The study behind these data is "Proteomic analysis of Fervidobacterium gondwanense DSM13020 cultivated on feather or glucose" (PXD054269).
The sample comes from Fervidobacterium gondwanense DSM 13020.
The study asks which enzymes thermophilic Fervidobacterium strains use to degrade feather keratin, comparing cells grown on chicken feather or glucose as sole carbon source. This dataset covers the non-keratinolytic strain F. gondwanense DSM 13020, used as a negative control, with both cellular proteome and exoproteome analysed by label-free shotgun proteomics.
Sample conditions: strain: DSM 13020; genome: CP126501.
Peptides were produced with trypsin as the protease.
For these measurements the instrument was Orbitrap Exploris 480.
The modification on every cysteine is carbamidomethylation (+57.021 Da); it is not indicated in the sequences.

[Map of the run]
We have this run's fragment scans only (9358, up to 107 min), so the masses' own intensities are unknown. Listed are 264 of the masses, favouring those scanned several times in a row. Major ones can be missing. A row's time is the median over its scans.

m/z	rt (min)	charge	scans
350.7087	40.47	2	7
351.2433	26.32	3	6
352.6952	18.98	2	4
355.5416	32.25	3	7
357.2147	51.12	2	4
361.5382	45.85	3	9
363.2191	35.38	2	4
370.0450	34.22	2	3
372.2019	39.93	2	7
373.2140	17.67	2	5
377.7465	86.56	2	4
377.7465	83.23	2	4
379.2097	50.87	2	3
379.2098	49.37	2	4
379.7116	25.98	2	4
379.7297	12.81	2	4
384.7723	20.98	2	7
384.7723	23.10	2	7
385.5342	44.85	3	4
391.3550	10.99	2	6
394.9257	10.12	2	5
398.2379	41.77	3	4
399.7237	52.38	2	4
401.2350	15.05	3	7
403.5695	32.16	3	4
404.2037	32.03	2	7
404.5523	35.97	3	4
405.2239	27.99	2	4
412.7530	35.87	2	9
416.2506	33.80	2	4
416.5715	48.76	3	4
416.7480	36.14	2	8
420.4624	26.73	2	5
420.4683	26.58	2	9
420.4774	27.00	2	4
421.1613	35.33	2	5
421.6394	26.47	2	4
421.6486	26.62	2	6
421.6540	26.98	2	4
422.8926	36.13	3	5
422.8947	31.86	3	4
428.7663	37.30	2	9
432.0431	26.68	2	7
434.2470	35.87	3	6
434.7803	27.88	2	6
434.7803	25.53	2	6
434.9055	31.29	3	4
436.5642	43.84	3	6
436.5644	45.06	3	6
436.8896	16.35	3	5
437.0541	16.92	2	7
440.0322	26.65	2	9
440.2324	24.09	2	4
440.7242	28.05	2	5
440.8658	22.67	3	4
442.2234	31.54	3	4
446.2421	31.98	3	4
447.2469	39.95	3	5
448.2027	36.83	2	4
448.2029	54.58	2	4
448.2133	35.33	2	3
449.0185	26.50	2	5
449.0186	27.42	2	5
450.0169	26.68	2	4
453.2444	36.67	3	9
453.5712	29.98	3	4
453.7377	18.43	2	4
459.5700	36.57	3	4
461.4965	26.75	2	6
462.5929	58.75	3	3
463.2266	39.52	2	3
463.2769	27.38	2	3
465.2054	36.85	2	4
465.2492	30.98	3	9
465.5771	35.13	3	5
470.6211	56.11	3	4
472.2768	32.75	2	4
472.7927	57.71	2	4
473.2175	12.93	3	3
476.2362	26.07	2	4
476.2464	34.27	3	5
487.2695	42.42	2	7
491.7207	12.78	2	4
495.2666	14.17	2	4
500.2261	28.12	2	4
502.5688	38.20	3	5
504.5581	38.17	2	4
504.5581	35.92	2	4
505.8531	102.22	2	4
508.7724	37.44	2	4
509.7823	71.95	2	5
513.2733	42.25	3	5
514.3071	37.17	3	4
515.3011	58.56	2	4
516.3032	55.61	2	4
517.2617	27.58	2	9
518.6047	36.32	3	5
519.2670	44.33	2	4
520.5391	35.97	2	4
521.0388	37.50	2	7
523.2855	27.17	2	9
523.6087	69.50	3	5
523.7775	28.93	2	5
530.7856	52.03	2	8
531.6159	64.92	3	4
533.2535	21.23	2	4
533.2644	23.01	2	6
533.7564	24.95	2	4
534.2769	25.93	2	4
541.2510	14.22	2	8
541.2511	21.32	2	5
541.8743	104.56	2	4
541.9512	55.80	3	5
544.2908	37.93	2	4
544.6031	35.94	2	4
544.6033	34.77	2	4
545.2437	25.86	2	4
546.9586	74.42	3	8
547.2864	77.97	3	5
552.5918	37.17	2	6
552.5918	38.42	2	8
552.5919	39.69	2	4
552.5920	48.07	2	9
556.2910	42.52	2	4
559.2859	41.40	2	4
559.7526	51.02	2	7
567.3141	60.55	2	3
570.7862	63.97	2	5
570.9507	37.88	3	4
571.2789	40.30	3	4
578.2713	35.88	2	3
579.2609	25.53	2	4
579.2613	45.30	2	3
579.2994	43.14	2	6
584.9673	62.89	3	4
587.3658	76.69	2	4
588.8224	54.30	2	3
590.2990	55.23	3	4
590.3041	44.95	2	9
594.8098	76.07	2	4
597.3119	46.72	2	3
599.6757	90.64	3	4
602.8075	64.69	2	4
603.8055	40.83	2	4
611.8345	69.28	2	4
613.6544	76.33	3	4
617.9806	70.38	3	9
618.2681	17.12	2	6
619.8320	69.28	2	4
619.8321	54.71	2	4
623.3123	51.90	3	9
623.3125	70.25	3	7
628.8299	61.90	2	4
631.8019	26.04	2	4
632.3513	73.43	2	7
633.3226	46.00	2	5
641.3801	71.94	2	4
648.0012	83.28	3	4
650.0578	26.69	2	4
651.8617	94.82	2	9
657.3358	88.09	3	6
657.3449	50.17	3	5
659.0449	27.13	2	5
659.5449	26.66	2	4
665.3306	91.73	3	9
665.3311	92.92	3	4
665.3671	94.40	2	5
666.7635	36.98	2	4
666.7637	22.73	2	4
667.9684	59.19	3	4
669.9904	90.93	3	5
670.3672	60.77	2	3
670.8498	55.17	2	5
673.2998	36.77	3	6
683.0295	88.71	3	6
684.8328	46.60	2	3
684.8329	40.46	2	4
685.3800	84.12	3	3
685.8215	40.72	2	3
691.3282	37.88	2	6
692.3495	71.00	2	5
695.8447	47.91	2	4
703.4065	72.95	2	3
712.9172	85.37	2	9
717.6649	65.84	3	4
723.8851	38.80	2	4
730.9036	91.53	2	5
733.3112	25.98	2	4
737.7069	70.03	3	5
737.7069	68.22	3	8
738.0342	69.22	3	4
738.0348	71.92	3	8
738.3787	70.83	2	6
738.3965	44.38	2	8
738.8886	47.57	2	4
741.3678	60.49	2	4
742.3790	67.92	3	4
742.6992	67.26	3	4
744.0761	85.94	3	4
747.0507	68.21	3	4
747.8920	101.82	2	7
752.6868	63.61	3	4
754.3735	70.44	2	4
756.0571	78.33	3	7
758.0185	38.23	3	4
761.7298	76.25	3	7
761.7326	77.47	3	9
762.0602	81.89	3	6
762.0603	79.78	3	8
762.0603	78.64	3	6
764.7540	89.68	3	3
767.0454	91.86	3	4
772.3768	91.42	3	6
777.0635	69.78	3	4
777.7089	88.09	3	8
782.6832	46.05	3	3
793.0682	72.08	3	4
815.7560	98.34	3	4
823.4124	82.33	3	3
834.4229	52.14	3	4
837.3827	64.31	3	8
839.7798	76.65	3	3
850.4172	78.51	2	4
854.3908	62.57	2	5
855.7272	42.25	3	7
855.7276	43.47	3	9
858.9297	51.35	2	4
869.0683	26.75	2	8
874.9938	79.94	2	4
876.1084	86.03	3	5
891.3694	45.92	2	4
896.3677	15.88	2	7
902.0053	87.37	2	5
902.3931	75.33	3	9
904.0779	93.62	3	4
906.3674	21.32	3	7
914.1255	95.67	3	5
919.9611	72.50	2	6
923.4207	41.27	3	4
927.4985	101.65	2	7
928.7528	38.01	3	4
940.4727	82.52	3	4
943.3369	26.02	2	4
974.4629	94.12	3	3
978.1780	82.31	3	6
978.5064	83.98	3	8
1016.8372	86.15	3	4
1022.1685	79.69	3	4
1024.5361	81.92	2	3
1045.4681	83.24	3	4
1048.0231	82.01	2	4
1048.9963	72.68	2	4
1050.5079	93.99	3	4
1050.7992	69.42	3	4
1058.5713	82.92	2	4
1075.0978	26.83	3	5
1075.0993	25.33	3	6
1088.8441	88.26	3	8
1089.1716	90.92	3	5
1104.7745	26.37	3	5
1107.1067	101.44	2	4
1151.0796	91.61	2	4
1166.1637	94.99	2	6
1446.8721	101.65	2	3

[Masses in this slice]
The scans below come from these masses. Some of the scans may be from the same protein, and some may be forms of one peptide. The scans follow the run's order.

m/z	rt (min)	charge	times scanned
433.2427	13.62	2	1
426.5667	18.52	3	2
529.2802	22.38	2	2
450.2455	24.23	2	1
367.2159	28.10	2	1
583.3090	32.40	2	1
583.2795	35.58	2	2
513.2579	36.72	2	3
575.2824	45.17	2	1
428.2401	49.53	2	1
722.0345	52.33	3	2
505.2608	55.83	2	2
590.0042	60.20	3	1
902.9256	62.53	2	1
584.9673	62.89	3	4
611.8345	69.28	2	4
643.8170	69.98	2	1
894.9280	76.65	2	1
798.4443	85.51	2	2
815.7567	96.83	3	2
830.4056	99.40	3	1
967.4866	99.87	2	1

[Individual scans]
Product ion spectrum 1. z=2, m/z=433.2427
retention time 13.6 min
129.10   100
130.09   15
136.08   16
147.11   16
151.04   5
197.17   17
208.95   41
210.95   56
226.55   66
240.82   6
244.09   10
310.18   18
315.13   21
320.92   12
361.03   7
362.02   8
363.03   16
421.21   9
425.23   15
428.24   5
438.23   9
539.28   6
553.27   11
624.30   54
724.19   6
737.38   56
Hits:
1. KLADQYK - 99%
From: Carbohydrate ABC transporter substrate-binding protein, CUT1 family (SAMN02745226_01831, A0A1M7TCI3)
Fragment ions:
y1: 147.11
y2: 310.18
y3: 438.23
y4: 553.27
y5: 624.30
y6: 737.38
y1-H2O: 129.10
y1-NH3: 130.09
y3-NH3: 421.21
b5-NH3: 539.28
internal ADQ: 315.13
Imm-Y: 136.08

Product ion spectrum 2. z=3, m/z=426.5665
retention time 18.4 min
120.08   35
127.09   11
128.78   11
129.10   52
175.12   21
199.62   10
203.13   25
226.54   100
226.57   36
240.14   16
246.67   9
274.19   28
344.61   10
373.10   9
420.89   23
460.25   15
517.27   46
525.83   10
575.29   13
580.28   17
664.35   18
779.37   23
Hits:
1. KIEKDFGGEVR - 99%
From: Carbohydrate ABC transporter substrate-binding protein, CUT1 family (SAMN02745226_01831, A0A1M7TCI3)
Fragment ions:
y1: 175.12
y2: 274.19
y4: 460.25
y5: 517.27
y6: 664.35
y7: 779.37
y10^2: 575.29
parent-NH3^3: 420.89
Imm-F: 120.08

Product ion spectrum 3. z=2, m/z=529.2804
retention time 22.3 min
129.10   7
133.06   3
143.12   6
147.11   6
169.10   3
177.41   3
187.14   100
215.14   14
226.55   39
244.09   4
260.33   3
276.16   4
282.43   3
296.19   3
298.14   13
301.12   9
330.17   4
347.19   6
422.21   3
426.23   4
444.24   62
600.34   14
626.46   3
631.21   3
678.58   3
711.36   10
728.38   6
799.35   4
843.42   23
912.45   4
Hits:
1. TLDQGVPAEK - 99%
From: Carbohydrate ABC transporter substrate-binding protein, CUT1 family (SAMN02745226_01831, A0A1M7TCI3)
Fragment ions:
y1: 147.11
y2: 276.16
y3: 347.19
y4: 444.24
y6: 600.34
y8: 843.42
y8^2: 422.21
b2: 215.14
b3: 330.17
b7: 711.36
y1-H2O: 129.10
y4-H2O: 426.23
a2: 187.14
internal PA: 169.10
internal DQ: 244.09
internal PAE: 298.14
internal DQG: 301.12

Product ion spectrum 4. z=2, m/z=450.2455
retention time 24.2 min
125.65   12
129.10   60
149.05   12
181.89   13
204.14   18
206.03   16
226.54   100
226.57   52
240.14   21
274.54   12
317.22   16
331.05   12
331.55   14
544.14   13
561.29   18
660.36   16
Hits:
1. [Gln->pyro-Glu]-QKVDELGK - 99%
From: Uncharacterized protein (SAMN02745226_00564, A0A1M7S6S6)
Fragment ions:
y2: 204.14
y3: 317.22
y5: 561.29
y6: 660.36
b2: 240.14
y1-H2O: 129.10

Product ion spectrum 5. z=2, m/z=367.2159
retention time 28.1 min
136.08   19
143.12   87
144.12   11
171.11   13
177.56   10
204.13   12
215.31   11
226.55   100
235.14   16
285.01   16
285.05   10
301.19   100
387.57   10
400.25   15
Hits:
1. GIYVPGK - 98%
From: Chitobiase/beta-hexosaminidase C-terminal domain-containing protein (SAMN02745226_00427, A0A1M7S0Q4)
Fragment ions:
y2: 204.13
y3: 301.19
y4: 400.25
b2: 171.11
a2: 143.12
Imm-Y: 136.08
a2 isotope: 144.12

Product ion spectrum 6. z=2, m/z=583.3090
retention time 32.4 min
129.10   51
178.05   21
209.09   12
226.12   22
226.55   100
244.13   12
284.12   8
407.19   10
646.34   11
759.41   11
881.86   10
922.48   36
Hits:
1. DKYIEVDGVK - 90%
From: Uncharacterized protein (SAMN02745226_00564, A0A1M7S6S6)
Fragment ions:
y6: 646.34
y7: 759.41
y8: 922.48
b2: 244.13
b3: 407.19
y1-H2O: 129.10
b2-H2O: 226.12

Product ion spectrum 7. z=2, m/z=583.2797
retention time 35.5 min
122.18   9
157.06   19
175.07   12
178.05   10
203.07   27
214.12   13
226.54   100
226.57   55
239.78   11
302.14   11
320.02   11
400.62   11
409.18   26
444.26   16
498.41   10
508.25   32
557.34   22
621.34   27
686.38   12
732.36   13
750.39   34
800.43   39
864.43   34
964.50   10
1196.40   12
Hits:
1. SDVNELVM[Oxidation]SR - 99%
From: Carbohydrate ABC transporter substrate-binding protein, CUT1 family (SAMN02745226_01831, A0A1M7TCI3)
Fragment ions:
y3: 409.18
y4: 508.25
y5: 621.34
y6: 750.39
y7: 864.43
b2: 203.07
b3: 302.14
y4-CH4SO: 444.26
y6-CH4SO: 686.38
y6-H2O: 732.36
y7-CH4SO: 800.43
a2: 175.07

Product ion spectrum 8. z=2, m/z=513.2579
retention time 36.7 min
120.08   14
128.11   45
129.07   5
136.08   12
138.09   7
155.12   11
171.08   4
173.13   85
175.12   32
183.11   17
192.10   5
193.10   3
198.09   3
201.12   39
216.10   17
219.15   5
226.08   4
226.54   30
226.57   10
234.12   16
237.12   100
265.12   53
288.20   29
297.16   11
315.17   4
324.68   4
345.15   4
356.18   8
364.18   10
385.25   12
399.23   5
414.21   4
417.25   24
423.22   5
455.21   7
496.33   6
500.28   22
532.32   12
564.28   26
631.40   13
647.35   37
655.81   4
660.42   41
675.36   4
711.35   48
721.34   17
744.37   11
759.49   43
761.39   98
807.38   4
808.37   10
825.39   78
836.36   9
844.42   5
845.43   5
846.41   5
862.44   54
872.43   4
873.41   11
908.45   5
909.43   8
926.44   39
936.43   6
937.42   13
Hits:
1. VTNFM[Oxidation]ELR - 99%
From: Outer membrane protein beta-barrel domain-containing protein (SAMN02745226_00742, A0A1M7SCI7)
Fragment ions:
y1: 175.12
y2: 288.20
y3: 417.25
y4: 564.28
y5: 711.35
y5^2: 356.18
y6: 825.39
y7: 926.44
b2: 201.12
b3: 315.17
y3-H2O: 399.23
y4-CH4SO: 500.28
y5-CH4SO: 647.35
y6-CH4SO: 761.39
y6-H2O: 807.38
y6-NH3: 808.37
y7-CH4SO: 862.44
y7-NH3^2: 455.21
b2-H2O: 183.11
b3-H2O: 297.16
a2: 173.13
Imm-F: 120.08

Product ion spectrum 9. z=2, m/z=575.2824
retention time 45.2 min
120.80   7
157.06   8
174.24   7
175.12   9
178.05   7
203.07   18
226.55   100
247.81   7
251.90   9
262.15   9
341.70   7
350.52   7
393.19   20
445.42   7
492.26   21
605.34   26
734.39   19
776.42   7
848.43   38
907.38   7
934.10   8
Relative to scan 7, the neutral mass is about 15.99 Da lighter. The peaks in common include that scan's b2. Shifted by that mass: that scan's y3 to 393.19, y4 to 492.26, y5 to 605.34, y6 to 734.39, y7 to 848.43.
Hits:
1. SDVNELVMSR - 99%
From: Carbohydrate ABC transporter substrate-binding protein, CUT1 family (SAMN02745226_01831, A0A1M7TCI3)
Fragment ions:
y1: 175.12
y2: 262.15
y3: 393.19
y4: 492.26
y5: 605.34
y6: 734.39
y7: 848.43
b2: 203.07

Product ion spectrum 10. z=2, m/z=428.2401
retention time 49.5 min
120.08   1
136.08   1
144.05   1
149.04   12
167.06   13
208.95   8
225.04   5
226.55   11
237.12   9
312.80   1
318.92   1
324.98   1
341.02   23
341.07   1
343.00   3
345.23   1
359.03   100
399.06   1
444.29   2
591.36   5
Hits:
1. TYFVGIR - 90%
From: Chitobiase/beta-hexosaminidase C-terminal domain-containing protein (SAMN02745226_00427, A0A1M7S0Q4)
Fragment ions:
y3: 345.23
y4: 444.29
y5: 591.36
a2: 237.12
Imm-F: 120.08
Imm-Y: 136.08

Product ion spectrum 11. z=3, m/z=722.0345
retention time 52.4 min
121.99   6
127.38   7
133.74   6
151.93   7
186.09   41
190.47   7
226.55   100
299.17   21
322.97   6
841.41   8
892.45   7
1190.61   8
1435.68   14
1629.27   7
Hits:
1. GQLIAFVGEAQGTGTSQDKEK - 90%
From: Uncharacterized protein (SAMN02745226_00564, A0A1M7S6S6)
Fragment ions:
y8: 892.45
y14: 1435.68
y16^2: 841.41
b2: 186.09
b3: 299.17

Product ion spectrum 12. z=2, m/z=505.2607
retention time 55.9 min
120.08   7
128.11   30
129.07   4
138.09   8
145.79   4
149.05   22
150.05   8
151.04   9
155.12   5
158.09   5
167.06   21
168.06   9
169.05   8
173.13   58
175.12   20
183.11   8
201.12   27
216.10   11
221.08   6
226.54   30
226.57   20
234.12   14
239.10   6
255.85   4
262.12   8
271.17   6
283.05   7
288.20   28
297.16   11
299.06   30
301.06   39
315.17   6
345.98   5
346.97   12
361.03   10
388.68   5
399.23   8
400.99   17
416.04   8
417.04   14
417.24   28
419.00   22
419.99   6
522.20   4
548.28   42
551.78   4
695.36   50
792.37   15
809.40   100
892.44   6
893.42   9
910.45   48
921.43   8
Relative to scan 8, this peptide measures about 15.99 Da lighter. Shared peaks include that scan's b2, b3, y1, y2 and y3. Shifted by that mass: that scan's y4 to 548.28, y5 to 695.36, y6 to 809.40, y7 to 910.45.
Hits:
1. VTNFMELR - 99%
From: Outer membrane protein beta-barrel domain-containing protein (SAMN02745226_00742, A0A1M7SCI7)
Fragment ions:
y1: 175.12
y2: 288.20
y3: 417.24
y4: 548.28
y5: 695.36
y6: 809.40
y7: 910.45
b2: 201.12
b3: 315.17
y1-NH3: 158.09
y2-NH3: 271.17
y3-H2O: 399.23
y6-NH3: 792.37
y7-H2O: 892.44
y7-NH3: 893.42
b2-H2O: 183.11
b3-H2O: 297.16
a2: 173.13
internal TN: 216.10
internal NF-CO: 234.12
internal NF: 262.12
internal NFME: 522.20
Imm-F: 120.08

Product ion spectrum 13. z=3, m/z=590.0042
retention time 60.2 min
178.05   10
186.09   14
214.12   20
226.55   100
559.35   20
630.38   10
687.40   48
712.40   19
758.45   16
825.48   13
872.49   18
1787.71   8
Hits:
1. VNVKDVGLANAGAIEGLK - 90%
From: Carbohydrate ABC transporter substrate-binding protein, CUT1 family (SAMN02745226_01831, A0A1M7TCI3)
Fragment ions:
y5: 559.35
y6: 630.38
y7: 687.40
y8: 758.45
y9: 872.49
b2: 214.12
b7: 712.40
b8: 825.48
internal AN: 186.09

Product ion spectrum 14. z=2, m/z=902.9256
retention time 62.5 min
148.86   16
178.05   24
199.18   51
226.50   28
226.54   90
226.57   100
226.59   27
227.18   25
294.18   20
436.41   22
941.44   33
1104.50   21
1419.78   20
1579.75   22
Hits:
1. ILTSGDNYNTM[Oxidation]DGLFK - 90%
From: Carbohydrate ABC transporter substrate-binding protein, CUT1 family (SAMN02745226_01831, A0A1M7TCI3)
Fragment ions:
y2: 294.18
y8: 941.44
y9: 1104.50
b2: 227.18
a2: 199.18

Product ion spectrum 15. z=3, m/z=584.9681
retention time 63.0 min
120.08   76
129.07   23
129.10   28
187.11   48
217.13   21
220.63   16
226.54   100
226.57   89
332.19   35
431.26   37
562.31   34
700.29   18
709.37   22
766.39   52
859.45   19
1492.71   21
Hits:
1. NPKPFFGAQGFMVNAK - 90%
From: Carbohydrate ABC transporter substrate-binding protein, CUT1 family (SAMN02745226_01831, A0A1M7TCI3)
Fragment ions:
y3: 332.19
y4: 431.26
y5: 562.31
y6: 709.37
y7: 766.39
b8: 859.45
y1-H2O: 129.10
internal GA: 129.07
Imm-F: 120.08

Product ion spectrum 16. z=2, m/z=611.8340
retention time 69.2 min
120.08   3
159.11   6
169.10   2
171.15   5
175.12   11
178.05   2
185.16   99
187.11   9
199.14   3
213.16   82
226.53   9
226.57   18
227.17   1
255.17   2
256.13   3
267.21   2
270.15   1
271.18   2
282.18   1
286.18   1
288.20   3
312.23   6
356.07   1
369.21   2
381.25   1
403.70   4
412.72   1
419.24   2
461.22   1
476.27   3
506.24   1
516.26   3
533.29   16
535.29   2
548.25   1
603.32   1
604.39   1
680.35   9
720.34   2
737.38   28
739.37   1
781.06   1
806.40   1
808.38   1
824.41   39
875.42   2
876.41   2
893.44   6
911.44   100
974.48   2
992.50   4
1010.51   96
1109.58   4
Hits:
1. LVVSSGFGGMLR - 99%
From: Outer membrane protein beta-barrel domain-containing protein (SAMN02745226_00742, A0A1M7SCI7)
Fragment ions:
y1: 175.12
y2: 288.20
y3: 419.24
y4: 476.27
y5: 533.29
y6: 680.35
y7: 737.38
y8: 824.41
y9: 911.44
y10: 1010.51
y11: 1109.58
b2: 213.16
b3: 312.23
y2-NH3: 271.18
y5-NH3: 516.26
y8-H2O: 806.40
y8-H2O^2: 403.70
y9-H2O: 893.44
y10-H2O: 992.50
b4-H2O: 381.25
a2: 185.16
parent-NH3^2: 603.32
internal VS-CO: 159.11
internal VS-H2O: 169.10
internal VV-CO: 171.15
internal VS: 187.11
internal VV: 199.14
Imm-F: 120.08

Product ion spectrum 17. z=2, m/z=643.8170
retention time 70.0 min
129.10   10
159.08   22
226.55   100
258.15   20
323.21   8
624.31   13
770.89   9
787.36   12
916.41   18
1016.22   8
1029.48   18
Hits:
1. TGVLEYFENSK - 99%
From: Chitobiase/beta-hexosaminidase C-terminal domain-containing protein (SAMN02745226_00427, A0A1M7S0Q4)
Fragment ions:
y5: 624.31
y6: 787.36
y7: 916.41
y8: 1029.48
b2: 159.08
b3: 258.15
y1-H2O: 129.10

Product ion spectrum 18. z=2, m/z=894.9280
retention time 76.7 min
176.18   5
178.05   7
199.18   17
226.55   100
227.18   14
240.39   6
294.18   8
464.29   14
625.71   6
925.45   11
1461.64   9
Compared with scan 14, the neutral mass is about 16.00 Da lighter. Recurring here: that scan's b2 and y2. Shifted by that mass: scan 14's y8 to 925.45.
Hits:
1. ILTSGDNYNTMDGLFK - 90%
From: Carbohydrate ABC transporter substrate-binding protein, CUT1 family (SAMN02745226_01831, A0A1M7TCI3)
Fragment ions:
y2: 294.18
y4: 464.29
y8: 925.45
y13: 1461.64
b2: 227.18
a2: 199.18

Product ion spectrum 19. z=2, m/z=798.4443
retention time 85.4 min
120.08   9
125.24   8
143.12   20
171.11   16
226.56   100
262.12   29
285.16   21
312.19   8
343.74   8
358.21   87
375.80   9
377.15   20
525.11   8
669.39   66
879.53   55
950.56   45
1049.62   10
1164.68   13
Hits:
1. GINFDVAPIPTLPGGK - 99%
From: Carbohydrate ABC transporter substrate-binding protein, CUT1 family (SAMN02745226_01831, A0A1M7TCI3)
Fragment ions:
y4: 358.21
y7: 669.39
y9: 879.53
y10: 950.56
y11: 1049.62
y12: 1164.68
b2: 171.11
b3: 285.16
a2: 143.12
internal NF: 262.12
internal IPT: 312.19
internal NFD: 377.15
Imm-F: 120.08

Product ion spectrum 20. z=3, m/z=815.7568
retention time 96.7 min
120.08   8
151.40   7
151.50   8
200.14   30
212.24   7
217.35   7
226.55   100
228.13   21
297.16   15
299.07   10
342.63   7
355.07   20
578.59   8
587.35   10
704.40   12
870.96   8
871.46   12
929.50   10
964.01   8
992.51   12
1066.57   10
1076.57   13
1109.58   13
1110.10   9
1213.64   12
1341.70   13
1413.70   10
Hits:
1. NLSFGSVSLQAGAHFGGIDIELGR - 90%
From: Outer membrane protein beta-barrel domain-containing protein (SAMN02745226_00742, A0A1M7SCI7)
Fragment ions:
y5: 587.35
y9: 929.50
y10: 1076.57
y11: 1213.64
y13: 1341.70
y17^2: 870.96
y19^2: 964.01
y20^2: 992.51
y22^2: 1109.58
b2: 228.13
b3-H2O: 297.16
a2: 200.14
Imm-F: 120.08
y17^2 isotope: 871.46

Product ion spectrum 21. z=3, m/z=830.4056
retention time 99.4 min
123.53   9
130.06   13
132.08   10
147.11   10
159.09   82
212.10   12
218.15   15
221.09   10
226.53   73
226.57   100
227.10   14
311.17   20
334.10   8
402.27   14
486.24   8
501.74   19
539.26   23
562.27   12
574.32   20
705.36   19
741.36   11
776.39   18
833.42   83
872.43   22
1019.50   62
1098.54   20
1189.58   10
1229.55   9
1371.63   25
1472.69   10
Hits:
1. YGLPMPNVPEMAAVWGAMGDALAK - 99%
From: Carbohydrate ABC transporter substrate-binding protein, CUT1 family (SAMN02745226_01831, A0A1M7TCI3)
Fragment ions:
y1: 147.11
y2: 218.15
y4: 402.27
y6: 574.32
y7: 705.36
y8: 776.39
y9: 833.42
y10: 1019.50
b2: 221.09
b5: 562.27
b8: 872.43
b10: 1098.54
b11: 1229.55
b13: 1371.63
y10-NH3^2: 501.74
internal PN: 212.10
internal PE: 227.10
internal PNV: 311.17
internal PMPNV: 539.26
Imm-W: 159.09

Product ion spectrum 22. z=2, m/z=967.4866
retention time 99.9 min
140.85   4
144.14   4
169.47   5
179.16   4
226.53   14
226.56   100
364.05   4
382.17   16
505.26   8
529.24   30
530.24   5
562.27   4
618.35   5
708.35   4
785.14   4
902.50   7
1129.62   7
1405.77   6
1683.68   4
Hits:
1. [Gln->pyro-Glu]-QGVNFFENLNAVLGEATK - 90%
From: Uncharacterized protein (SAMN02745226_00564, A0A1M7S6S6)
Fragment ions:
y5: 505.26
y6: 618.35
y9: 902.50
y11: 1129.62
b4: 382.17
b5: 529.24

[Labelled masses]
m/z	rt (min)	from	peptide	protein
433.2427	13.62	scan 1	KLADQYK	Carbohydrate ABC transporter substrate-binding protein, CUT1 family (A0A1M7TCI3)
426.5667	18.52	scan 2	KIEKDFGGEVR	Carbohydrate ABC transporter substrate-binding protein, CUT1 family (A0A1M7TCI3)
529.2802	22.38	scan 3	TLDQGVPAEK	Carbohydrate ABC transporter substrate-binding protein, CUT1 family (A0A1M7TCI3)
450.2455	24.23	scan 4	[Gln->pyro-Glu]-QKVDELGK	Uncharacterized protein (A0A1M7S6S6)
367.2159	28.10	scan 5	GIYVPGK	Chitobiase/beta-hexosaminidase C-terminal domain-containing protein (A0A1M7S0Q4)
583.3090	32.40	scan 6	DKYIEVDGVK	Uncharacterized protein (A0A1M7S6S6)
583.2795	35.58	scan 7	SDVNELVM[Oxidation]SR	Carbohydrate ABC transporter substrate-binding protein, CUT1 family (A0A1M7TCI3)
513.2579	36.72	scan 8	VTNFM[Oxidation]ELR	Outer membrane protein beta-barrel domain-containing protein (A0A1M7SCI7)
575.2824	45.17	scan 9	SDVNELVMSR	Carbohydrate ABC transporter substrate-binding protein, CUT1 family (A0A1M7TCI3)
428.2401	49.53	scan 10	TYFVGIR	Chitobiase/beta-hexosaminidase C-terminal domain-containing protein (A0A1M7S0Q4)
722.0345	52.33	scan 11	GQLIAFVGEAQGTGTSQDKEK	Uncharacterized protein (A0A1M7S6S6)
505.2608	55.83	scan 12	VTNFMELR	Outer membrane protein beta-barrel domain-containing protein (A0A1M7SCI7)
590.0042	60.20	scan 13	VNVKDVGLANAGAIEGLK	Carbohydrate ABC transporter substrate-binding protein, CUT1 family (A0A1M7TCI3)
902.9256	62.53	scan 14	ILTSGDNYNTM[Oxidation]DGLFK	Carbohydrate ABC transporter substrate-binding protein, CUT1 family (A0A1M7TCI3)
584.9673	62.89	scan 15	NPKPFFGAQGFMVNAK	Carbohydrate ABC transporter substrate-binding protein, CUT1 family (A0A1M7TCI3)
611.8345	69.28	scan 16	LVVSSGFGGMLR	Outer membrane protein beta-barrel domain-containing protein (A0A1M7SCI7)
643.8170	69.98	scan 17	TGVLEYFENSK	Chitobiase/beta-hexosaminidase C-terminal domain-containing protein (A0A1M7S0Q4)
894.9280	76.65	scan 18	ILTSGDNYNTMDGLFK	Carbohydrate ABC transporter substrate-binding protein, CUT1 family (A0A1M7TCI3)
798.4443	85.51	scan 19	GINFDVAPIPTLPGGK	Carbohydrate ABC transporter substrate-binding protein, CUT1 family (A0A1M7TCI3)
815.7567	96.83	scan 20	NLSFGSVSLQAGAHFGGIDIELGR	Outer membrane protein beta-barrel domain-containing protein (A0A1M7SCI7)
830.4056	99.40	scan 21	YGLPMPNVPEMAAVWGAMGDALAK	Carbohydrate ABC transporter substrate-binding protein, CUT1 family (A0A1M7TCI3)
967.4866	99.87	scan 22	[Gln->pyro-Glu]-QGVNFFENLNAVLGEATK	Uncharacterized protein (A0A1M7S6S6)

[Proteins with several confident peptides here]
- Scans 1, 2, 3, 7, 9, 13, 14, 15, 18, 19 and 21: 9 peptides of Carbohydrate ABC transporter substrate-binding protein, CUT1 family (SAMN02745226_01831, A0A1M7TCI3). These scans cover residues 38-44, 154-164, 196-213, 223-238, 259-290, 325-334 and 348-381 of its 395 residues.
- Scans 4, 6, 11 and 22: 4 peptides of Uncharacterized protein (SAMN02745226_00564, A0A1M7S6S6). These scans cover residues 30-39, 67-87 and 189-214 of its 221 residues.
- Scans 5, 10 and 17: 3 peptides of Chitobiase/beta-hexosaminidase C-terminal domain-containing protein (SAMN02745226_00427, A0A1M7S0Q4). These scans cover residues 122-128, 149-155 and 178-188 of its 522 residues.
- Scans 8, 12, 16 and 20: 3 peptides of Outer membrane protein beta-barrel domain-containing protein (SAMN02745226_00742, A0A1M7SCI7). These scans cover residues 97-132 and 172-179 of its 223 residues.